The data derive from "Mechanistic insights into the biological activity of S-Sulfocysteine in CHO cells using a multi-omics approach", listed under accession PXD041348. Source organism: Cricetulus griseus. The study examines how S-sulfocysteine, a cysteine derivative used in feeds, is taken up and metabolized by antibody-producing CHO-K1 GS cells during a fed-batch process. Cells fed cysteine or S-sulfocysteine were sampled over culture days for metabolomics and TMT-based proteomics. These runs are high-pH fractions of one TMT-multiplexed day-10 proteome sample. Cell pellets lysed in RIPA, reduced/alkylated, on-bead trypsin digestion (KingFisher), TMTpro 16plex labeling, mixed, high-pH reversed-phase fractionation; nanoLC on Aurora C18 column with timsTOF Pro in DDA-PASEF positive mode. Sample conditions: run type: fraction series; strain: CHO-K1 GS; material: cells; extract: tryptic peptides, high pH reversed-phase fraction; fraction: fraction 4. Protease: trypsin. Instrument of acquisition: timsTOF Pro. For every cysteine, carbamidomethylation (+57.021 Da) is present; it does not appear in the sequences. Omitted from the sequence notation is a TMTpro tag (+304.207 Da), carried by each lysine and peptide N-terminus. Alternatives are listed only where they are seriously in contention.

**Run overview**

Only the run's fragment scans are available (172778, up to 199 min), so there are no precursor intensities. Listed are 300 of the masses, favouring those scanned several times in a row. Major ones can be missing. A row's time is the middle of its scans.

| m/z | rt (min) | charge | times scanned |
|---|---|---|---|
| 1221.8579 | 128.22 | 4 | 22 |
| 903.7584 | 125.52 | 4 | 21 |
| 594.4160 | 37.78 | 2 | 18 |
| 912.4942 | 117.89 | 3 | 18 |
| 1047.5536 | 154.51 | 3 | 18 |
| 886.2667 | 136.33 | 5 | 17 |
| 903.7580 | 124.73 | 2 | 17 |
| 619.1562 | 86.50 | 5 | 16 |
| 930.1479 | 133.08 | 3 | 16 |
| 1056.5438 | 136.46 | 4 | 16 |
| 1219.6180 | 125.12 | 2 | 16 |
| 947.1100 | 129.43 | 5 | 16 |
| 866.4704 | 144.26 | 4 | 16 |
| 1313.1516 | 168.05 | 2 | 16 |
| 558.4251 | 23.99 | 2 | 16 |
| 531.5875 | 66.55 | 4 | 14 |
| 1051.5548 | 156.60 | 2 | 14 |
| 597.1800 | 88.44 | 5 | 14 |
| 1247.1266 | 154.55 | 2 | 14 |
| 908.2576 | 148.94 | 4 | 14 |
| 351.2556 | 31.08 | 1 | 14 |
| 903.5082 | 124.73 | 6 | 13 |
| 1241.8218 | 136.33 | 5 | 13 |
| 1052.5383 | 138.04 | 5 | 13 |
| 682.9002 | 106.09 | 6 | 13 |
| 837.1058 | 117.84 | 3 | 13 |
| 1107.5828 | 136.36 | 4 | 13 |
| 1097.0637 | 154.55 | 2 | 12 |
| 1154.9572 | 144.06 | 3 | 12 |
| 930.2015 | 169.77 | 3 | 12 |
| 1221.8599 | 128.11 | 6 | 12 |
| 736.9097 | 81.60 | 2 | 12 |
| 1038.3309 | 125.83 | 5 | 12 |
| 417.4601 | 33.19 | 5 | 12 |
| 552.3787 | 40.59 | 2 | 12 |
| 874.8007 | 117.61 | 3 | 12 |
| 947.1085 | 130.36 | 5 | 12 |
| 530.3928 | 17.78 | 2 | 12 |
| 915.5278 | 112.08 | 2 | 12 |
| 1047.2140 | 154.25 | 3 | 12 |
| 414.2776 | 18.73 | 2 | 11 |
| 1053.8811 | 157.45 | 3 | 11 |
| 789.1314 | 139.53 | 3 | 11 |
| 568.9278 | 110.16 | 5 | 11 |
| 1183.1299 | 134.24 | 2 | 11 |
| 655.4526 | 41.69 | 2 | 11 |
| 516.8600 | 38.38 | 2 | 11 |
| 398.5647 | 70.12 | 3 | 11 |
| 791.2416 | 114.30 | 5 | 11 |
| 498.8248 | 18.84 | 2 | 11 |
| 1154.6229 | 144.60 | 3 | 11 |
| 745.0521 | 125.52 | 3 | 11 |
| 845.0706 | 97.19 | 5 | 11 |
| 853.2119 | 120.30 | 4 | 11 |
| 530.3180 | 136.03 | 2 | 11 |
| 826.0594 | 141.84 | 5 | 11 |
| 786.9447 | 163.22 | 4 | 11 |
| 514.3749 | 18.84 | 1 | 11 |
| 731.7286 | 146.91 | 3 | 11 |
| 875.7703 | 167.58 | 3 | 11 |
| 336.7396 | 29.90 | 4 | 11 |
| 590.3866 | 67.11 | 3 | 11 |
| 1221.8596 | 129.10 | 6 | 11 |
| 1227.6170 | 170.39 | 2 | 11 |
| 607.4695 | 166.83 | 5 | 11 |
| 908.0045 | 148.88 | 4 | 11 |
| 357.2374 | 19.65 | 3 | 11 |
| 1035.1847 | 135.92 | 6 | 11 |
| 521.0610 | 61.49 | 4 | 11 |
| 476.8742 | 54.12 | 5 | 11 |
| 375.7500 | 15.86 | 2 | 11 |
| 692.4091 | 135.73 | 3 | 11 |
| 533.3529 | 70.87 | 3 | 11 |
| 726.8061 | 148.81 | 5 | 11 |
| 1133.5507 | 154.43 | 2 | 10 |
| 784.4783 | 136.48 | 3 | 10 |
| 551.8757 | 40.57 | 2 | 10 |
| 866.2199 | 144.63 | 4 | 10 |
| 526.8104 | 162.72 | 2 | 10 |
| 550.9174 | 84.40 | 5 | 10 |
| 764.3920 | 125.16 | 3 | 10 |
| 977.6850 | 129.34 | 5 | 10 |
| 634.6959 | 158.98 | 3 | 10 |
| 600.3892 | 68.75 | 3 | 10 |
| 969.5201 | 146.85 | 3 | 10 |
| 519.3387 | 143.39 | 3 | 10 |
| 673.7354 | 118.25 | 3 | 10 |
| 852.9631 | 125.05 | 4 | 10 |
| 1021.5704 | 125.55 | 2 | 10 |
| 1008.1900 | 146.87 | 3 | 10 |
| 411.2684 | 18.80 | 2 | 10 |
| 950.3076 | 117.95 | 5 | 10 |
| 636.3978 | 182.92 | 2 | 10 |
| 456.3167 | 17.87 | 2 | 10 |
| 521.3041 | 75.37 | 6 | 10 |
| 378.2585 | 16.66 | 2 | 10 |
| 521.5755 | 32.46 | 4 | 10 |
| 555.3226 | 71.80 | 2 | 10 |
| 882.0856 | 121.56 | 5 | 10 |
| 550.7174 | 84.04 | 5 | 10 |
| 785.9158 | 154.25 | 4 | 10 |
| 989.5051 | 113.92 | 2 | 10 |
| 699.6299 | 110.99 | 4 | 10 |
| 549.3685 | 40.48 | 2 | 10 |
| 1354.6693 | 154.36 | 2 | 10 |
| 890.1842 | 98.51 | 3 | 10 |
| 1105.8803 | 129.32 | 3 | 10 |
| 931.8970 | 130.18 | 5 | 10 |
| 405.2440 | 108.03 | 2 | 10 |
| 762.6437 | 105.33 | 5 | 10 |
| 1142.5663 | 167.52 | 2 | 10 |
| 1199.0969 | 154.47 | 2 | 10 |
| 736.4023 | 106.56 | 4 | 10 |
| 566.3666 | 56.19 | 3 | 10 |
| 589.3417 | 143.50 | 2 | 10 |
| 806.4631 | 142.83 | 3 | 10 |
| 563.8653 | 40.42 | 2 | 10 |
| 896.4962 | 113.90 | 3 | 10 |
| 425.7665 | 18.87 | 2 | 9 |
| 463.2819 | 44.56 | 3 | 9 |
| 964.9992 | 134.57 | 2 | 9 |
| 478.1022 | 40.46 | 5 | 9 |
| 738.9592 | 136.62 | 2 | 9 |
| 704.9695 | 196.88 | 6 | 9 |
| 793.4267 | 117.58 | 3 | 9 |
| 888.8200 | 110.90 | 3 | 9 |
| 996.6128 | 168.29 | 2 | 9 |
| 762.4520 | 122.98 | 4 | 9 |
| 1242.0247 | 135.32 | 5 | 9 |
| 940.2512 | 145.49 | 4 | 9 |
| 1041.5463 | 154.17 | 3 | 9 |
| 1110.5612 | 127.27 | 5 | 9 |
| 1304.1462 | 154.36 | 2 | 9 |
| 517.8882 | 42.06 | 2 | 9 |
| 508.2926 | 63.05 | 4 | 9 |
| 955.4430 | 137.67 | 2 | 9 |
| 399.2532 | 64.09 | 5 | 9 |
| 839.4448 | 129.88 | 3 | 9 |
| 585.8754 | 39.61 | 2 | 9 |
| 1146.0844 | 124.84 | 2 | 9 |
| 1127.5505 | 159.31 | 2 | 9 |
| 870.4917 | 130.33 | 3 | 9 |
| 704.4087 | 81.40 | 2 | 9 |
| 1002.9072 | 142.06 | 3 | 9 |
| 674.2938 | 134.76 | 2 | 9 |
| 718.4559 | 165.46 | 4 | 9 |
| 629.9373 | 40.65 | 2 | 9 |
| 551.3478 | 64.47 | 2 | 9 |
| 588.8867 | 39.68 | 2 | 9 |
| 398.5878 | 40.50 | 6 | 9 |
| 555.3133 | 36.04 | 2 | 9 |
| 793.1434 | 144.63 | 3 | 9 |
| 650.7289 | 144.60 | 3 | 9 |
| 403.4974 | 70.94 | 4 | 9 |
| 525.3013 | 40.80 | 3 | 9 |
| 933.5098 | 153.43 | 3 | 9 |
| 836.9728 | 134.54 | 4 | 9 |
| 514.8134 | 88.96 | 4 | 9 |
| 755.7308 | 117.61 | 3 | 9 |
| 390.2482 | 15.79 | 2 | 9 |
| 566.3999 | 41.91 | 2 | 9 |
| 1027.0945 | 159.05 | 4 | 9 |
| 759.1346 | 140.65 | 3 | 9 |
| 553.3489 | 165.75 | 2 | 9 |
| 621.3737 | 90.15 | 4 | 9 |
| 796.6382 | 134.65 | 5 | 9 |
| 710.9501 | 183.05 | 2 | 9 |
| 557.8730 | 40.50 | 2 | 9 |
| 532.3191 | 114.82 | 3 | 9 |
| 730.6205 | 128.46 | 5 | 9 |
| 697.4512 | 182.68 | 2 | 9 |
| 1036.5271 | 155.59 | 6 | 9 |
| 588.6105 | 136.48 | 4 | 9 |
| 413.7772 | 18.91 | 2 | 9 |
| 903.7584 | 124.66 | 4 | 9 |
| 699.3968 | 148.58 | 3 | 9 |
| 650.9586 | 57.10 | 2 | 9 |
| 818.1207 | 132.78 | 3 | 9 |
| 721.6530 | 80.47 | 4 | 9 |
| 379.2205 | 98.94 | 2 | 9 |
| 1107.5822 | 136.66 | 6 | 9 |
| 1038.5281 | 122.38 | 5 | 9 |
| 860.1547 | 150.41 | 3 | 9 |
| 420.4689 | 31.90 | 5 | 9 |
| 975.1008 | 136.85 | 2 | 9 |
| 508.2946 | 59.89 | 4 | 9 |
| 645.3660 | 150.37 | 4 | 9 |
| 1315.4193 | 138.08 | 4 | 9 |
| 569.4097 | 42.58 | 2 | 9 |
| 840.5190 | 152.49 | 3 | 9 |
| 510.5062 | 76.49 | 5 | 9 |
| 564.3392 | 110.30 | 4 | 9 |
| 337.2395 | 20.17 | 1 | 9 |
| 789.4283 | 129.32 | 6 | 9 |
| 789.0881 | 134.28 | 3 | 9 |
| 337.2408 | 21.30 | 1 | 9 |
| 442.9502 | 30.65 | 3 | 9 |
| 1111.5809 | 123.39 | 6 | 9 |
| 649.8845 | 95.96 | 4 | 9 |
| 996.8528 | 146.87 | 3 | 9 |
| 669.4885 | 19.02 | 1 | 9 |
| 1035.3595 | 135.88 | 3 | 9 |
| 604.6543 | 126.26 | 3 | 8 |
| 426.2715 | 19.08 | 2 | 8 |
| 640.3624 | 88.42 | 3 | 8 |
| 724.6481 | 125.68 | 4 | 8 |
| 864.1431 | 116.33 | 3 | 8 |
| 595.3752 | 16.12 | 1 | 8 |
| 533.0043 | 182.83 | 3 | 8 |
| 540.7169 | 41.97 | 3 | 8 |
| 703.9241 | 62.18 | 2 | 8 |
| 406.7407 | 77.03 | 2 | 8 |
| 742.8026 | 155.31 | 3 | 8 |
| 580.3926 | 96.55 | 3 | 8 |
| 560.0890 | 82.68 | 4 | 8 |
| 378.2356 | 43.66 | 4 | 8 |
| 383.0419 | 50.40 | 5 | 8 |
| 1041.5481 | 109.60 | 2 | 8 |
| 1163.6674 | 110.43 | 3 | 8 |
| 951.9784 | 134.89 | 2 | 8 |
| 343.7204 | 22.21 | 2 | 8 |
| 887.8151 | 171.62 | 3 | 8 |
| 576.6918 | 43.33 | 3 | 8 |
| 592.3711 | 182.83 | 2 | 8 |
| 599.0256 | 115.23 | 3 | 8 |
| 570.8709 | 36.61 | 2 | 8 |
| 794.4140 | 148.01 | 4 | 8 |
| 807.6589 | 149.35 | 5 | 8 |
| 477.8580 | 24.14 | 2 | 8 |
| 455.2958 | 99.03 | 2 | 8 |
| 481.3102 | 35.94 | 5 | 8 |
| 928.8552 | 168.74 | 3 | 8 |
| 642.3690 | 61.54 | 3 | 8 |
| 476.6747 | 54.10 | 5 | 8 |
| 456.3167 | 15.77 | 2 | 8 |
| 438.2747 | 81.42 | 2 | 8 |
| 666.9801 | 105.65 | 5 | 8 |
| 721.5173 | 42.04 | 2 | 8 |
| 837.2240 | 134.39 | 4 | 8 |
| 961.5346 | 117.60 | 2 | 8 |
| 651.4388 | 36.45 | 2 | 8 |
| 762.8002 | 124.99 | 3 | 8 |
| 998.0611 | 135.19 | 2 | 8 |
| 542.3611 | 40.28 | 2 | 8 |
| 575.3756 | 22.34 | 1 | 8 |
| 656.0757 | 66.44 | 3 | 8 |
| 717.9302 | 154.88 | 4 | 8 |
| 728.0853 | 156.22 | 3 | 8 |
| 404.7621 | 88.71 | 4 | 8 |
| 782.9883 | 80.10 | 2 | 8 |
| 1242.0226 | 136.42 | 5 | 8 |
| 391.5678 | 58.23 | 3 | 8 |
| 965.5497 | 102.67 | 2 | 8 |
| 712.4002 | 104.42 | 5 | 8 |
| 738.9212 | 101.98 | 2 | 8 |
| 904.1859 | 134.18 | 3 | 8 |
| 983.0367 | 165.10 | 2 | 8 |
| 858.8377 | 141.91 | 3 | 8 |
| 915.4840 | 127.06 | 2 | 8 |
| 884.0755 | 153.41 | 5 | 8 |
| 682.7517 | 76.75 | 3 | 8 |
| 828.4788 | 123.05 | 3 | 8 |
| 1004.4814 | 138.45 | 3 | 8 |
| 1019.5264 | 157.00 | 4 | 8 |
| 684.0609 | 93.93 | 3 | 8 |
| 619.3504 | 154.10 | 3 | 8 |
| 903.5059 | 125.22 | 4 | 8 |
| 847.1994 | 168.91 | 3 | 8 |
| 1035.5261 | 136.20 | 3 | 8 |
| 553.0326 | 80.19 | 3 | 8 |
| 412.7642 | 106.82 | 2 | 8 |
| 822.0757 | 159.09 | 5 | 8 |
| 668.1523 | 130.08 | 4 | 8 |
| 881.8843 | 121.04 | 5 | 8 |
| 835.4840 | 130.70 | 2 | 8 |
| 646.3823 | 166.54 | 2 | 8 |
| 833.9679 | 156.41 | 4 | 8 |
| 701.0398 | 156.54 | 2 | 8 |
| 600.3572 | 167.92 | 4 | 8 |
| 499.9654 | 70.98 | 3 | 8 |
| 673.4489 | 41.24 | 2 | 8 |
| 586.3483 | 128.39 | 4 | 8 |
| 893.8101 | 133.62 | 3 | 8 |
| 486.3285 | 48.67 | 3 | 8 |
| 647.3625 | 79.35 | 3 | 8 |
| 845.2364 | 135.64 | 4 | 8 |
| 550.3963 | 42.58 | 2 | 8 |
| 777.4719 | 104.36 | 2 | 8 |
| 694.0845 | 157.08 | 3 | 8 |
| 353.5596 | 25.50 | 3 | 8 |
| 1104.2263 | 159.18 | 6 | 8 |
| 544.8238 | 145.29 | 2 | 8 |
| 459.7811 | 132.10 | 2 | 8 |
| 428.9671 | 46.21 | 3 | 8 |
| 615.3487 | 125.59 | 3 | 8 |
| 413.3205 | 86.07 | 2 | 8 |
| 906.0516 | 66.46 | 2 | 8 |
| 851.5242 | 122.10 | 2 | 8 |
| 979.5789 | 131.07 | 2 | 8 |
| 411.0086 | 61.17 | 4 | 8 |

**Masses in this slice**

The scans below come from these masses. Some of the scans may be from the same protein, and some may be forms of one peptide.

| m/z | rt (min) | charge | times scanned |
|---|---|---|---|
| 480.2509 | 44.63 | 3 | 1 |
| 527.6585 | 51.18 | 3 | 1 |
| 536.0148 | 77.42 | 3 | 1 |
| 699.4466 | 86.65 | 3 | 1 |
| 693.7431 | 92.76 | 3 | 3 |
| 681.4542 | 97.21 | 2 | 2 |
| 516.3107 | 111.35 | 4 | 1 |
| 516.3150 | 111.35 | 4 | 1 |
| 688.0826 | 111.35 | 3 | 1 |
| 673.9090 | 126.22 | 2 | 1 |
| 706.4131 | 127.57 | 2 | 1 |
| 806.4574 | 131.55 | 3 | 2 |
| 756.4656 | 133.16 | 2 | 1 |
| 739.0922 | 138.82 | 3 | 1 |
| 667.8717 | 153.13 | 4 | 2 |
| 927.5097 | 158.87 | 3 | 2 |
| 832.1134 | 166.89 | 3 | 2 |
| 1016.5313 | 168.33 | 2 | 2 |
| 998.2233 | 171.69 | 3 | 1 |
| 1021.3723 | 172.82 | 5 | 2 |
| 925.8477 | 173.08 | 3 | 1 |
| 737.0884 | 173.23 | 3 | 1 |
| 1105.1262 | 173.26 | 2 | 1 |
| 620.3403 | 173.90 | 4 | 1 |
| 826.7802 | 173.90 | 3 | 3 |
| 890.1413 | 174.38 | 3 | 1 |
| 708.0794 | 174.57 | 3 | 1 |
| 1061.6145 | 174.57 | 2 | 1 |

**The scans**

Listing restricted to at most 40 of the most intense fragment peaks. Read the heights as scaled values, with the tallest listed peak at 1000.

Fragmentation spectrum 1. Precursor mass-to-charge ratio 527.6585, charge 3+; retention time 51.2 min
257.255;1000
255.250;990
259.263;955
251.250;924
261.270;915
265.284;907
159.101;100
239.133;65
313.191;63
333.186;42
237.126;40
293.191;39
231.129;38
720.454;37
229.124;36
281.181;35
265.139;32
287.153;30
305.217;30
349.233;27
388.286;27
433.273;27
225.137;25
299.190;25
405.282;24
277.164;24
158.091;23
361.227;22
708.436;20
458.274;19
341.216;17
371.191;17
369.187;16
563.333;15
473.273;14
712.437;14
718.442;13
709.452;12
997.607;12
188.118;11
Proposed peptides:
1. TPSTKPSVR (confidence 0.60)
2. another sequence or form (confidence 0.40)
From: Protein MTSS 1 isoform X8 (Mtss1, A0A9J7K083), if the peptide is right
Peak labels: 158.091 = y1-NH3 | 305.217 = intact tag | 458.274 = y4

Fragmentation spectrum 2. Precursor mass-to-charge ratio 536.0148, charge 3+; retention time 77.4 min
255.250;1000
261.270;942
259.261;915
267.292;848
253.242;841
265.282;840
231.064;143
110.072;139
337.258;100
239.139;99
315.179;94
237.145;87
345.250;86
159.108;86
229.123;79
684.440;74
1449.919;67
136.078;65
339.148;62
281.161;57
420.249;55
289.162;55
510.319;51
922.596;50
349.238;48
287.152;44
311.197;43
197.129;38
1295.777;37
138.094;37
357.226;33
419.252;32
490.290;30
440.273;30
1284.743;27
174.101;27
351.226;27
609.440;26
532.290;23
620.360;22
Proposed peptides:
1. NAKPVSILR (confidence 0.90)
From: a variant or close relative of Serine/threonine-protein kinase 4 (Stk4, G3HLS6)
Peak labels: 419.252 = b1 | 490.290 = b2 | 510.319 = b4 2+ | 684.440 = y6 | 922.596 = b3

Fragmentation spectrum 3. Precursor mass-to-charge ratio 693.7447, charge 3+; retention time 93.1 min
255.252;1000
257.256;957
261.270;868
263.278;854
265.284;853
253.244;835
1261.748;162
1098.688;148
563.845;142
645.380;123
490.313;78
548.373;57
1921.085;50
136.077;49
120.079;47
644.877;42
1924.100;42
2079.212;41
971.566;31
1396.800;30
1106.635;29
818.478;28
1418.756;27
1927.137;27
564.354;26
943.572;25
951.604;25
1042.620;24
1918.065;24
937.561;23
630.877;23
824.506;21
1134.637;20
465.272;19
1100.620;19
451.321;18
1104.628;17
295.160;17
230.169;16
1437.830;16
Proposed peptides:
1. KLEMATNMTK (confidence 0.60)
2. another sequence or form (confidence 0.40)
From: Switch-associated protein 70 (Swap70, G3I801), if the peptide is right
Peak labels: 451.321 = y1 | 1396.800 = b7 | 2079.212 = prec

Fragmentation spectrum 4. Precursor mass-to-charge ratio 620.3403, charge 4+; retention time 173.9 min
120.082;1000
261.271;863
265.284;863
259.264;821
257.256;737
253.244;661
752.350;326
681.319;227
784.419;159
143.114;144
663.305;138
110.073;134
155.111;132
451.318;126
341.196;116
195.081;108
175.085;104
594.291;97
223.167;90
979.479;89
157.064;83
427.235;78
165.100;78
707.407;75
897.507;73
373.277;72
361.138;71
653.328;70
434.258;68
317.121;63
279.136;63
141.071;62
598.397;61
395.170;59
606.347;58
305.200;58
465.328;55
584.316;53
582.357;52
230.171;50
Proposed peptides:
1. ECSALGGLFQTIISDMK (confidence 0.90)
From: Protein MTSS 1 isoform X8 (Mtss1, A0A9J7K083)
Peak labels: 120.082 = imm. F | 434.258 = b1 | 451.318 = y1 | 582.357 = y2 | 594.291 = b2 | 653.328 = a3 | 663.305 = b3-H2O | 681.319 = b3 | 752.350 = b4 | 784.419 = y4 | 897.507 = y5 | 979.479 = b7

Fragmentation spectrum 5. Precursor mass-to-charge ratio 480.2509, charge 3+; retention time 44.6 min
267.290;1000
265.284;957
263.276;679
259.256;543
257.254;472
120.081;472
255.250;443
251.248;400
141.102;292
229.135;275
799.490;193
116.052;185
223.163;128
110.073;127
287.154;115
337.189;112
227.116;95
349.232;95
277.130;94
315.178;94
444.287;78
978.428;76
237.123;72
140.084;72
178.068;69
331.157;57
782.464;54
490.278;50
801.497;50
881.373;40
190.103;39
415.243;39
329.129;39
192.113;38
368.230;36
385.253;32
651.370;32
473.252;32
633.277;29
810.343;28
Proposed peptides:
1. RPACCPAFR (confidence 0.90)
From: Protein MTSS 1 isoform X8 (Mtss1, A0A9J7K083)
Peak labels: 120.081 = imm. F | 473.252 = y4-NH3 | 490.278 = y4 | 633.277 = y5-NH3 | 810.343 = y6 | 881.373 = y7 | 978.428 = y8

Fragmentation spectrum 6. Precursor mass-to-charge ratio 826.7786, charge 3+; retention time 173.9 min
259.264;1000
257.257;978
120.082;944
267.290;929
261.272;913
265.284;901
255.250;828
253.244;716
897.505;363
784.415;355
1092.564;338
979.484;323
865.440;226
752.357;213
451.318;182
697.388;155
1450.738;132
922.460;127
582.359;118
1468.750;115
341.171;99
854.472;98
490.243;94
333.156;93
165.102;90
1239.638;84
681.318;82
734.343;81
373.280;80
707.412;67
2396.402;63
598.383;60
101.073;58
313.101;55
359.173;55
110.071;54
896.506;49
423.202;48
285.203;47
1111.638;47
Same neutral mass as scan 4, in a different charge state and at about the same time. The peaks in common include scan 4's b3, b4, b7, y1, y2, y4 and y5.
Proposed peptides:
1. ECSALGGLFQTIISDMK (confidence 0.99)
From: Protein MTSS 1 isoform X8 (Mtss1, A0A9J7K083)
Peak labels: 120.082 = imm. F | 451.318 = y1 | 582.359 = y2 | 681.318 = b3 | 697.388 = y3 | 734.343 = b4-H2O | 752.357 = b4 | 784.415 = y4 | 865.440 = b5 | 897.505 = y5 | 922.460 = b6 | 979.484 = b7 | 1092.564 = b8 | 1111.638 = y7 | 1239.638 = b9 | 1450.738 = b11-H2O | 1468.750 = b11

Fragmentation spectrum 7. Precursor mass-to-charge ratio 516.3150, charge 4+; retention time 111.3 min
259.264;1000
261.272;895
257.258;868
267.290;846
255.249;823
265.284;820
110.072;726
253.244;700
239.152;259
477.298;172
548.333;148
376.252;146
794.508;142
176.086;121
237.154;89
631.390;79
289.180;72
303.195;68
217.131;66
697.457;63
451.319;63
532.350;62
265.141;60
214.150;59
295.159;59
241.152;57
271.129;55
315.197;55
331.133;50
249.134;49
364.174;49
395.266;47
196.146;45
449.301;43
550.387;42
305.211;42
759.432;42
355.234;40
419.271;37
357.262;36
Proposed peptides:
1. ATATQLLQHPFVK (confidence 0.99)
From: Serine/threonine-protein kinase 4 (Stk4, G3HLS6)
Peak labels: 110.072 = imm. H | 305.211 = intact tag | 376.252 = b1 | 449.301 = a2 | 451.319 = y1 | 477.298 = b2 | 548.333 = b3 | 550.387 = y2 | 697.457 = y3 | 759.432 = b5-H2O | 794.508 = y4

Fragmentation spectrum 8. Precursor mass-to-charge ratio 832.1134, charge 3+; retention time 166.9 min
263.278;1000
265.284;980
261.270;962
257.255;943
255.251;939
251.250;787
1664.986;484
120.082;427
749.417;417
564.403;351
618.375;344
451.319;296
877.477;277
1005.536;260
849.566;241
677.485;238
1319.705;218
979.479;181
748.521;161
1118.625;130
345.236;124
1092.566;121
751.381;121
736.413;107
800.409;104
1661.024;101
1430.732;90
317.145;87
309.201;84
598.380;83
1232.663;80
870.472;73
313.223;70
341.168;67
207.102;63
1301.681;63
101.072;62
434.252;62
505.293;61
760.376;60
Compared with scan 4, the neutral mass is about 15.99 Da heavier. The peaks in common include that scan's b1, b7 and y1. Shifted by that mass: that scan's y4 to 800.409.
Proposed peptides:
1. ECSALGGLFQTIISDM[Oxidation]K (confidence 0.90)
From: Protein MTSS 1 isoform X8 (Mtss1, A0A9J7K083)
Peak labels: 101.072 = imm. Q | 120.082 = imm. F | 434.252 = b1 | 451.319 = y1 | 736.413 = y4-CH4SO | 749.417 = y10-H2O 2+ | 800.409 = y4 | 979.479 = b7 | 1092.566 = b8

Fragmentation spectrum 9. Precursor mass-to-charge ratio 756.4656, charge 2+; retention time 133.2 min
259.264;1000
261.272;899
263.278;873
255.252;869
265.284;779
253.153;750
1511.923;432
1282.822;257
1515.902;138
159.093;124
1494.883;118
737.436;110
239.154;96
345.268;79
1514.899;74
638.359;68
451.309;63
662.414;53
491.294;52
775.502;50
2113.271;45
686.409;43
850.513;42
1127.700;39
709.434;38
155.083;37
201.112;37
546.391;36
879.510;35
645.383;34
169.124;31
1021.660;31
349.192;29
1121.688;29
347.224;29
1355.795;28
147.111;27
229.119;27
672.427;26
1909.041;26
Proposed peptides:
1. WFVLKPN (confidence 0.70)
2. another sequence or form (confidence 0.30)
From: Switch-associated protein 70 (Swap70, G3I801), if the peptide is right
Peak labels: 159.093 = imm. W | 491.294 = b1 | 638.359 = b2 | 645.383 = y3-NH3 | 662.414 = y3 | 709.434 = a3 | 737.436 = b3 | 775.502 = y4 | 850.513 = b4 | 1282.822 = b5 | 1511.923 = prec

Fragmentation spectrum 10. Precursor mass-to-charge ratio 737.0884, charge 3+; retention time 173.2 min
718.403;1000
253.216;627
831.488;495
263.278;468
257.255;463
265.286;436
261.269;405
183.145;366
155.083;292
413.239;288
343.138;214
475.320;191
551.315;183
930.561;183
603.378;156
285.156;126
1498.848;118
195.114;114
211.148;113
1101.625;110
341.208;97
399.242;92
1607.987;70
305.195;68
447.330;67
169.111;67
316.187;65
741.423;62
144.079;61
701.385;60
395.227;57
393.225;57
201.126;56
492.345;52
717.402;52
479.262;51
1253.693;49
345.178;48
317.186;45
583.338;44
Proposed peptides:
1. GLQDLVNGLGNLQLGPPLS (confidence 0.99)
From: single-stranded DNA cytosine deaminase (Apobec3b, G3I2J2)
Peak labels: 201.126 = y2-H2O | 285.156 = NGL internal | 316.187 = y3 | 395.227 = y4-H2O | 413.239 = y4 | 447.330 = a2 | 475.320 = b2 | 583.338 = y6 | 603.378 = b3 | 701.385 = b4-NH3 | 718.403 = b4 | 831.488 = b5 | 930.561 = b6 | 1101.625 = b8 | 1498.848 = b12

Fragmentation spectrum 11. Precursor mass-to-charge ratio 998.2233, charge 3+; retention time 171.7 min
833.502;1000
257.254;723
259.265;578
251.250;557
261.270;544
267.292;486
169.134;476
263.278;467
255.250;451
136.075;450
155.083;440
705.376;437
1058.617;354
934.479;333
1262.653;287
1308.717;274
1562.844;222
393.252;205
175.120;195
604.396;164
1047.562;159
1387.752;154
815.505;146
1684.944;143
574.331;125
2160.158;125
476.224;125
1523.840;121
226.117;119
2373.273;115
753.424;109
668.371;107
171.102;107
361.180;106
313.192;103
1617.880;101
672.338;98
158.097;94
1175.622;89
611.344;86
Proposed peptides:
1. SVLTQPGAYSPVLISQLTQMASQLR (confidence 0.90)
From: Protein transport protein sec16 (Sec16a, A0A8C2N124)
Peak labels: 136.075 = imm. Y | 155.083 = PG internal | 175.120 = y1 | 226.117 = QP internal | 574.331 = y5 | 604.396 = b3 | 705.376 = y6 | 833.502 = b5 | 934.479 = y8 | 1047.562 = y9 | 1058.617 = b8 | 1175.622 = y10 | 1262.653 = y11 | 1308.717 = b10 | 1387.752 = b11-H2O | 1684.944 = y15 | 2160.158 = y20

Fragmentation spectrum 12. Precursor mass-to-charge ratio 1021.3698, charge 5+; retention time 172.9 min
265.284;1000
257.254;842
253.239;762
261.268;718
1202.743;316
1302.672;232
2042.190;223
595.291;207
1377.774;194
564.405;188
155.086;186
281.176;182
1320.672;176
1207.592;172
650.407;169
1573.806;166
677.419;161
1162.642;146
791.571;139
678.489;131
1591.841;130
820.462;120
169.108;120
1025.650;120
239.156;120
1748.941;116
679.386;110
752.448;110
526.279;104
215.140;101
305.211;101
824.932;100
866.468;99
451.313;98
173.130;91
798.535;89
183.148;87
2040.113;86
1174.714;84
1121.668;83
Proposed peptides: no peptide assigned

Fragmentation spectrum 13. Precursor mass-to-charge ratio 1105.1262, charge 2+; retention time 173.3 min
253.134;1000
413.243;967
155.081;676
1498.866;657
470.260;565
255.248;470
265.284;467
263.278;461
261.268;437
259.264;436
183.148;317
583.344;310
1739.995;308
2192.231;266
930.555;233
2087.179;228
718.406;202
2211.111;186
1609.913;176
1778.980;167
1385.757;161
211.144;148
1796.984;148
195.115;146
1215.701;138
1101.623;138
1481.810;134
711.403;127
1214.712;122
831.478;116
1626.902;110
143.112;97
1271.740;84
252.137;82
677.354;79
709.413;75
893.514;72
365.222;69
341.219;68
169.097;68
Same neutral mass as scan 10, at another charge and at about the same time. The peaks in common include that scan's b4, b5, b6, b8, b12, y4 and y6.
Proposed peptides:
1. GLQDLVNGLGNLQLGPPLS (confidence 0.99)
From: single-stranded DNA cytosine deaminase (Apobec3b, G3I2J2)
Peak labels: 155.081 = GP internal | 183.148 = PL-CO internal | 211.144 = PL internal | 413.243 = y4 | 470.260 = y5 | 583.344 = y6 | 711.403 = y7 | 718.406 = b4 | 831.478 = b5 | 930.555 = b6 | 1101.623 = b8 | 1214.712 = b9 | 1271.740 = b10 | 1385.757 = b11 | 1481.810 = b12-NH3 | 1498.866 = b12 | 1609.913 = b13-NH3 | 1626.902 = b13 | 1739.995 = b14 | 1778.980 = b15-H2O | 1796.984 = b15 | 2087.179 = b18-NH3

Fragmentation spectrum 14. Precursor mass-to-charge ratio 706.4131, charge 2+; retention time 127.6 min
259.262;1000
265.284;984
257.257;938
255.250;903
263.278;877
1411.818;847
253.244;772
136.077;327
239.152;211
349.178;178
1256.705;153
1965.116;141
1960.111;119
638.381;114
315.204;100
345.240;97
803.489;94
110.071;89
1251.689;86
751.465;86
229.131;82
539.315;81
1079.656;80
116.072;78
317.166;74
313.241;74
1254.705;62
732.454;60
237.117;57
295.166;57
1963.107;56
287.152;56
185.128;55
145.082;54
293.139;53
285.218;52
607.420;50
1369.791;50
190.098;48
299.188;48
Proposed peptides:
1. NLSLAIFSSR (confidence 0.90)
From: single-stranded DNA cytosine deaminase (Apobec3b, G3I2J2)
Peak labels: 349.178 = y3 | 732.454 = b4 | 803.489 = b5 | 1411.818 = prec

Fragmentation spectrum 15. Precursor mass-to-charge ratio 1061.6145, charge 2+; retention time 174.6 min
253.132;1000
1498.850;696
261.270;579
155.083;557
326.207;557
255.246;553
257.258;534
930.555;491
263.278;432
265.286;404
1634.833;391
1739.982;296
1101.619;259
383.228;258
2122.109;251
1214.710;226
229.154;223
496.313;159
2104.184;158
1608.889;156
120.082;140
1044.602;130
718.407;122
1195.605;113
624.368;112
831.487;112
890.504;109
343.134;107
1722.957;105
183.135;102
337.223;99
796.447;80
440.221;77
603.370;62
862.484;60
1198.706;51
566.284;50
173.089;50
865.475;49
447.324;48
Compared with scan 13, this peptide measures about 87.02 Da lighter. Shared peaks include scan 13's b4, b5, b6, b8, b9, b12 and b14. Shifted by that mass: scan 13's y5 to 383.228 (y4 here), y6 to 496.313 (y5 here), y7 to 624.368 (y6 here).
Proposed peptides:
1. GLQDLVNGLGNLQLGPPL (confidence 0.99)
From: single-stranded DNA cytosine deaminase (Apobec3b, G3I2J2)
Peak labels: 229.154 = y2 | 326.207 = y3 | 383.228 = y4 | 447.324 = a2 | 496.313 = y5 | 603.370 = b3 | 624.368 = y6 | 718.407 = b4 | 831.487 = b5 | 930.555 = b6 | 1044.602 = b7 | 1101.619 = b8 | 1214.710 = b9 | 1498.850 = b12 | 1608.889 = b13-H2O | 1722.957 = b14-NH3 | 1739.982 = b14

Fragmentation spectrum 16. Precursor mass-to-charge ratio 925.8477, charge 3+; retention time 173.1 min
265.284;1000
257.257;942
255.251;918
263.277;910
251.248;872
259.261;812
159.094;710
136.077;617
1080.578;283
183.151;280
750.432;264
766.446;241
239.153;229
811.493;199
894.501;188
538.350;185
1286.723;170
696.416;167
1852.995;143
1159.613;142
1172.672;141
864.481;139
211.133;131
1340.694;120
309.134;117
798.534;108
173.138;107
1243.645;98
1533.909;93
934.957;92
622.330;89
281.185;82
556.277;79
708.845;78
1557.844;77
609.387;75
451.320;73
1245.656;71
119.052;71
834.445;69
Proposed peptides:
1. LNYAQWYPIVVFLNPDSK (confidence 0.99)
From: Zona occludens protein 1 (Tjp1, A0A9J7JLA0)
Peak labels: 136.077 = imm. Y | 159.094 = imm. W | 451.320 = y1 | 538.350 = y2 | 750.432 = y4 | 766.446 = b4 | 864.481 = y5 | 894.501 = b5 | 1080.578 = b6 | 1243.645 = b7 | 1340.694 = b8

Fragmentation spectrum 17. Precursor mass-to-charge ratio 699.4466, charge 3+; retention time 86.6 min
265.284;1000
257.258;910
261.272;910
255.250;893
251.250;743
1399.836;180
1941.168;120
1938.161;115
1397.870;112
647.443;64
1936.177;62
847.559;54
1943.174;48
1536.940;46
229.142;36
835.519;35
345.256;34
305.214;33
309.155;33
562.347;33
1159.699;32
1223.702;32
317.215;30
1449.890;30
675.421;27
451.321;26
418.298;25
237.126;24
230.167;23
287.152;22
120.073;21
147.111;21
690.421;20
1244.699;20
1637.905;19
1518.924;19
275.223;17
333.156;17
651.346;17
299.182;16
Proposed peptides:
1. ISKPGAVSTPVK (confidence 0.90)
From: Zona occludens protein 1 (Tjp1, A0A9J7JLA0)
Peak labels: 305.214 = intact tag | 418.298 = b1 | 451.321 = y1 | 647.443 = y3 | 835.519 = y5 | 1159.699 = y9 | 1449.890 = b9

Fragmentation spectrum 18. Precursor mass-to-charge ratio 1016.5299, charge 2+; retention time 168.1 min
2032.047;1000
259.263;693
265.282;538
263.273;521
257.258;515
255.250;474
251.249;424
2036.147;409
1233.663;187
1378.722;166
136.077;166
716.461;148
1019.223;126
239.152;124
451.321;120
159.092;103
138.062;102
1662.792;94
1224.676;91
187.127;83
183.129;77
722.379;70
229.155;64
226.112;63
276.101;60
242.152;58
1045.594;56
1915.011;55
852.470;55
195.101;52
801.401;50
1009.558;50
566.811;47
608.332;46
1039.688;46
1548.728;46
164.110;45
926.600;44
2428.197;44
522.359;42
Proposed peptides: unassigned

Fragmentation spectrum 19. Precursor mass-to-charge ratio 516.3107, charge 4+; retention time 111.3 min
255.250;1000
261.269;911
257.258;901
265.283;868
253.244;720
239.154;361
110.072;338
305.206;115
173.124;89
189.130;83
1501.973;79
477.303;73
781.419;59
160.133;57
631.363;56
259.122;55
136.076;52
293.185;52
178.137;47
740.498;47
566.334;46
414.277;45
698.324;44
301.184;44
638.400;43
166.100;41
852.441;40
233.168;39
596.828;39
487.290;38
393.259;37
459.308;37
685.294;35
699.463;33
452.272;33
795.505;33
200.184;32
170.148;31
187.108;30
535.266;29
Proposed peptides:
1. ATATQLLQHPFVK (confidence 0.60)
2. another sequence or form (confidence 0.40)
From: Serine/threonine-protein kinase 4 (Stk4, G3HLS6), if the peptide is right
Peak labels: 110.072 = imm. H | 477.303 = b2 | 631.363 = b4-H2O

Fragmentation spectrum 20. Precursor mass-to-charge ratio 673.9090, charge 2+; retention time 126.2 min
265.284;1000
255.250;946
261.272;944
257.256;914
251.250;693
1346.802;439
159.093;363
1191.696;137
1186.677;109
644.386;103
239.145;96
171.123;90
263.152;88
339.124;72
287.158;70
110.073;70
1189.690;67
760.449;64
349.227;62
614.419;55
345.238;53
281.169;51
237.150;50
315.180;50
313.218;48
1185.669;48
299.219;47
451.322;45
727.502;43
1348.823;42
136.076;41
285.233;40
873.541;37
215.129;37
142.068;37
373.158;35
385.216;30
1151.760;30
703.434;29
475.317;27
Proposed peptides:
1. AVVEGLWLR (confidence 0.90)
From: Aspartate aminotransferase (H671_3g9301, A0A061IAK8)
Peak labels: 159.093 = imm. W | 475.317 = b2 | 644.386 = y5 | 703.434 = b4 | 760.449 = b5 | 873.541 = b6 | 1346.802 = prec

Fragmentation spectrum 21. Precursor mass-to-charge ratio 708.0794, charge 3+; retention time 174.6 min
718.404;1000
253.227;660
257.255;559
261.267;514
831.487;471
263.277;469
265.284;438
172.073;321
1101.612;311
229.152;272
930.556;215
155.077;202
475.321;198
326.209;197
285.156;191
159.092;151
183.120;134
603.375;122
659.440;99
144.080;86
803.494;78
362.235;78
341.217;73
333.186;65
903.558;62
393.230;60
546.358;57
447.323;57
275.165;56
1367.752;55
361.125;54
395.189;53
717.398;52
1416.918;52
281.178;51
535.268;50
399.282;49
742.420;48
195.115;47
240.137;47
Same neutral mass as scan 15, at another charge and at about the same time. Shared peaks include that scan's b3, b4, b5, b6, b8, y2 and y3.
Proposed peptides:
1. GLQDLVNGLGNLQLGPPL (confidence 0.99)
From: single-stranded DNA cytosine deaminase (Apobec3b, G3I2J2)
Peak labels: 229.152 = y2 | 285.156 = NGL internal | 326.209 = y3 | 362.235 = b1 | 447.323 = a2 | 475.321 = b2 | 603.375 = b3 | 718.404 = b4 | 803.494 = a5 | 831.487 = b5 | 930.556 = b6 | 1101.612 = b8 | 1367.752 = b11-H2O

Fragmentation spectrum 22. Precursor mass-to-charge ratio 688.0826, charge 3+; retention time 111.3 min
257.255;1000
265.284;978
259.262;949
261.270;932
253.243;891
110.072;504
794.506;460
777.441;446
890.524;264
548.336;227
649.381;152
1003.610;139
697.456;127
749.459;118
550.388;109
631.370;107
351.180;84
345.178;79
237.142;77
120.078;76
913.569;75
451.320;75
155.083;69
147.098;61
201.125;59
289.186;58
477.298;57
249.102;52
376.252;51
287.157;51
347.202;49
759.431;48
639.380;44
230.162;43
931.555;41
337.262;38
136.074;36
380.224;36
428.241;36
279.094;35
Same neutral mass as scan 7, in a different charge state and at about the same time. The peaks in common include that scan's b1, b2, b3, y1, y2, y3 and y4.
Proposed peptides:
1. ATATQLLQHPFVK (confidence 0.99)
From: Serine/threonine-protein kinase 4 (Stk4, G3HLS6)
Peak labels: 110.072 = imm. H | 376.252 = b1 | 451.320 = y1 | 477.298 = b2 | 548.336 = b3 | 550.388 = y2 | 631.370 = b4-H2O | 649.381 = b4 | 697.456 = y3 | 759.431 = b5-H2O | 777.441 = b5 | 794.506 = y4 | 890.524 = b6 | 1003.610 = b7

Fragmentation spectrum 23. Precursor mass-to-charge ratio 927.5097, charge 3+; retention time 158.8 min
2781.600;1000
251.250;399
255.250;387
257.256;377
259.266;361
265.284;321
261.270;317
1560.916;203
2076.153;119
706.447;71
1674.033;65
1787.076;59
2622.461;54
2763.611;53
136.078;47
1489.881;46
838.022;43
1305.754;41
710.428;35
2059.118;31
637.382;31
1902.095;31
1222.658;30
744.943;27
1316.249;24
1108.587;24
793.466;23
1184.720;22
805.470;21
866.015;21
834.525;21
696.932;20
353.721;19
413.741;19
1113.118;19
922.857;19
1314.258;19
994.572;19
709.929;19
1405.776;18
Proposed peptides:
1. M[Oxidation]RYVASYLLAALGGNSSPSAK (confidence 0.60)
2. another sequence or form (confidence 0.40)
From: Large ribosomal subunit protein P2 (Rplp2, G3I3H2), if the peptide is right
Peak labels: 136.078 = imm. Y | 353.721 = y4 2+ | 706.447 = y4 | 793.466 = y5 | 1108.587 = y9

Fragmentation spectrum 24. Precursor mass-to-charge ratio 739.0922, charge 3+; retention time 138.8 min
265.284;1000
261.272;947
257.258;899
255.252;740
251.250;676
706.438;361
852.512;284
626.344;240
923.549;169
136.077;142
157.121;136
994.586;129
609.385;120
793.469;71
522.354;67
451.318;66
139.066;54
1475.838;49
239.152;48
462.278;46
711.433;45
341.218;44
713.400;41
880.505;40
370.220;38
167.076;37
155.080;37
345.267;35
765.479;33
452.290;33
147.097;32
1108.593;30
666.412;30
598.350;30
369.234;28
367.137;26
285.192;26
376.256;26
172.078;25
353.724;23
Proposed peptides:
1. ASYLLAALGGNSSPSAK (confidence 0.99)
From: Large ribosomal subunit protein P2 (Rplp2, G3I3H2)
Peak labels: 136.077 = imm. Y | 353.724 = y4 2+ | 376.256 = b1 | 451.318 = y1 | 522.354 = y2 | 598.350 = a3 | 609.385 = y3 | 626.344 = b3 | 706.438 = y4 | 793.469 = y5 | 852.512 = b5 | 880.505 = y6 | 923.549 = b6 | 994.586 = b7 | 1108.593 = y9

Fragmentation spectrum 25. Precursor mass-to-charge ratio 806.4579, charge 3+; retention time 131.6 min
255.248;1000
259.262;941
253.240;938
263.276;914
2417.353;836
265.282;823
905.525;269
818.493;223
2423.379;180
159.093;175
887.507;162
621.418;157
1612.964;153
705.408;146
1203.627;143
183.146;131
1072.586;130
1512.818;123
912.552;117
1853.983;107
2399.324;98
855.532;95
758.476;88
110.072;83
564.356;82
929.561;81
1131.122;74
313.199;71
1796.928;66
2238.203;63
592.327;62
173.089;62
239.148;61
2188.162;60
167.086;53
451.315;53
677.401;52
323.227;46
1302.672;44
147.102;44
Proposed peptides:
1. GETLLSPLVMCGPHGLK (confidence 0.99)
From: Zona occludens protein 1 (Tjp1, A0A9J7JLA0)
Peak labels: 110.072 = imm. H | 451.315 = y1 | 592.327 = b3 | 621.418 = y3 | 705.408 = b4 | 758.476 = y4 | 818.493 = b5 | 855.532 = y5 | 887.507 = b6-H2O | 905.525 = b6 | 912.552 = y6 | 1072.586 = y7 | 1203.627 = y8 | 1512.818 = y11 | 1796.928 = b14 | 1853.983 = b15 | 2417.353 = prec

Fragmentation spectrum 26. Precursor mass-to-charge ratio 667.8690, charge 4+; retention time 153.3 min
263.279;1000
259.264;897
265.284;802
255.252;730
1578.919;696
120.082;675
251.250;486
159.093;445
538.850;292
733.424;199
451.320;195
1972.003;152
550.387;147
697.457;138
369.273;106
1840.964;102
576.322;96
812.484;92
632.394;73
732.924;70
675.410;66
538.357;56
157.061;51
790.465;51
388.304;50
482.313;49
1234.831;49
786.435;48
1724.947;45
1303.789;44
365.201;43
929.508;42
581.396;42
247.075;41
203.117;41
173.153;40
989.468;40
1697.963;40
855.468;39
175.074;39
Proposed peptides:
1. KPELWSDNFMDFVK (confidence 0.99)
From: Serine/threonine-protein kinase 4 (Stk4, G3HLS6)
Peak labels: 120.082 = imm. F | 159.093 = imm. W | 451.320 = y1 | 482.313 = b3 2+ | 538.850 = b4 2+ | 550.387 = y2 | 675.410 = b6 2+ | 697.457 = y3 | 732.924 = b7 2+ | 812.484 = y4 | 1972.003 = b11

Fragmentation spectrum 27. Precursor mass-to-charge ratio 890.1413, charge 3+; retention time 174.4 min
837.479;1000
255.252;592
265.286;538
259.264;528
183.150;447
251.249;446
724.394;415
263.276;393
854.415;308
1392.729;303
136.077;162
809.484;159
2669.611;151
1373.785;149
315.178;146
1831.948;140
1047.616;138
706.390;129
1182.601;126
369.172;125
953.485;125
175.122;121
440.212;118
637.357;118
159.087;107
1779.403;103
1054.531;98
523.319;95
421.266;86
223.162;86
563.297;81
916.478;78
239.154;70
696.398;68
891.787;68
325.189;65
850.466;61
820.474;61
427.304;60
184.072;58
Proposed peptides:
1. FANSLPINDPLQTVYQLMSGR (confidence 0.99)
From: Protein transport protein sec16 (Sec16a, A0A8C2N124)
Peak labels: 136.077 = imm. Y | 175.122 = y1 | 325.189 = PIN internal | 440.212 = PIND internal | 523.319 = b2 | 563.297 = y5 | 637.357 = b3 | 696.398 = a4 | 706.390 = b4-H2O | 724.394 = b4 | 809.484 = a5 | 837.479 = b5 | 854.415 = y7 | 916.478 = y16 2+ | 953.485 = y8 | 1047.616 = b7 | 1054.531 = y9 | 1182.601 = y10 | 1392.729 = y12 | 1831.948 = y16

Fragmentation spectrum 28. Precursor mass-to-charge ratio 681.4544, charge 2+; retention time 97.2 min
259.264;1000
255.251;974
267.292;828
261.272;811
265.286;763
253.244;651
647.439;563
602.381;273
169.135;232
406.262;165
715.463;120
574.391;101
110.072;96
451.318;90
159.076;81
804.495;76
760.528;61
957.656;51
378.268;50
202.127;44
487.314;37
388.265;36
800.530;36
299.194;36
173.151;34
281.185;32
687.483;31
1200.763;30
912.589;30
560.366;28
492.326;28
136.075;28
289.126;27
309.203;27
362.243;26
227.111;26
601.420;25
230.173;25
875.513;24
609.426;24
Proposed peptides: unknown

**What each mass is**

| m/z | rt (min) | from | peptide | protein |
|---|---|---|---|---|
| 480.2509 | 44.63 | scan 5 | RPACCPAFR | Mtss1 |
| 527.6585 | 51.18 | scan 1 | TPSTKPSVR (uncertain) | Mtss1, if the peptide is right |
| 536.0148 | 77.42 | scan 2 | NAKPVSILR | a variant or close relative of Stk4 |
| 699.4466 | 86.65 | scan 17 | ISKPGAVSTPVK | Tjp1 |
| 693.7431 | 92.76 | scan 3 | KLEMATNMTK (uncertain) | Swap70, if the peptide is right |
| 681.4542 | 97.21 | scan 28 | no label | - |
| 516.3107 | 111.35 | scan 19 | ATATQLLQHPFVK (uncertain) | Stk4, if the peptide is right |
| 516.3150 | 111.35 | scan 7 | ATATQLLQHPFVK | Stk4 |
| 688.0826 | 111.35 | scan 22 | ATATQLLQHPFVK | Stk4 |
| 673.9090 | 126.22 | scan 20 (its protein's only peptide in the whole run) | AVVEGLWLR | Aspartate aminotransferase (A0A061IAK8) (rests on one peptide) |
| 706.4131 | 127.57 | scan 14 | NLSLAIFSSR | Apobec3b |
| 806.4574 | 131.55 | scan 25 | GETLLSPLVMCGPHGLK | Tjp1 |
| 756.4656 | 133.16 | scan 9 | WFVLKPN (uncertain) | Swap70, if the peptide is right |
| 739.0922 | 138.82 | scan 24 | ASYLLAALGGNSSPSAK | Rplp2 |
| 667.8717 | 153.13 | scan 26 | KPELWSDNFMDFVK | Stk4 |
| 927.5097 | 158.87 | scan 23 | M[Oxidation]RYVASYLLAALGGNSSPSAK (uncertain) | Rplp2, if the peptide is right |
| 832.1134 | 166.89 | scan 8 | ECSALGGLFQTIISDM[Oxidation]K | Mtss1 |
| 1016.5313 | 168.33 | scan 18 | no label | - |
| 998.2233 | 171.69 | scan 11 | SVLTQPGAYSPVLISQLTQMASQLR | Sec16a |
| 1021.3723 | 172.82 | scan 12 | no label | - |
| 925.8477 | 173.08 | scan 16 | LNYAQWYPIVVFLNPDSK | Tjp1 |
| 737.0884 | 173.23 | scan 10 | GLQDLVNGLGNLQLGPPLS | Apobec3b |
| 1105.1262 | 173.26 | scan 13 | GLQDLVNGLGNLQLGPPLS | Apobec3b |
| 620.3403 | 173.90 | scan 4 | ECSALGGLFQTIISDMK | Mtss1 |
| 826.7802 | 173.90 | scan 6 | ECSALGGLFQTIISDMK | Mtss1 |
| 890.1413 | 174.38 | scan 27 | FANSLPINDPLQTVYQLMSGR | Sec16a |
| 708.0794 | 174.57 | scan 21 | GLQDLVNGLGNLQLGPPL | Apobec3b |
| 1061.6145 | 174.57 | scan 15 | GLQDLVNGLGNLQLGPPL | Apobec3b |

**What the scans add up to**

- Scans 2, 7, 22 and 26: 3 peptides of Serine/threonine-protein kinase 4 (Stk4, G3HLS6) or of its close relatives. Scan 19 may belong here too.
- Scans 4, 5, 6 and 8: 2 peptides of Protein MTSS 1 isoform X8 (Mtss1, A0A9J7K083). These scans cover residues 8-24 and 530-538 of its 775 residues. Scan 1 may belong here too.
- Scans 10, 13, 14, 15 and 21: 3 peptides of single-stranded DNA cytosine deaminase (Apobec3b, G3I2J2). These scans cover residues 136-145 and 395-413 of its 413 residues.
- Scans 11 and 27: 2 peptides of Protein transport protein sec16 (Sec16a, A0A8C2N124). These scans cover residues 1685-1705 and 1852-1876 of its 2372 residues.
- Scans 16, 17 and 25: 3 peptides of Zona occludens protein 1 (Tjp1, A0A9J7JLA0). These scans cover residues 346-357, 716-733 and 1688-1704 of its 1766 residues.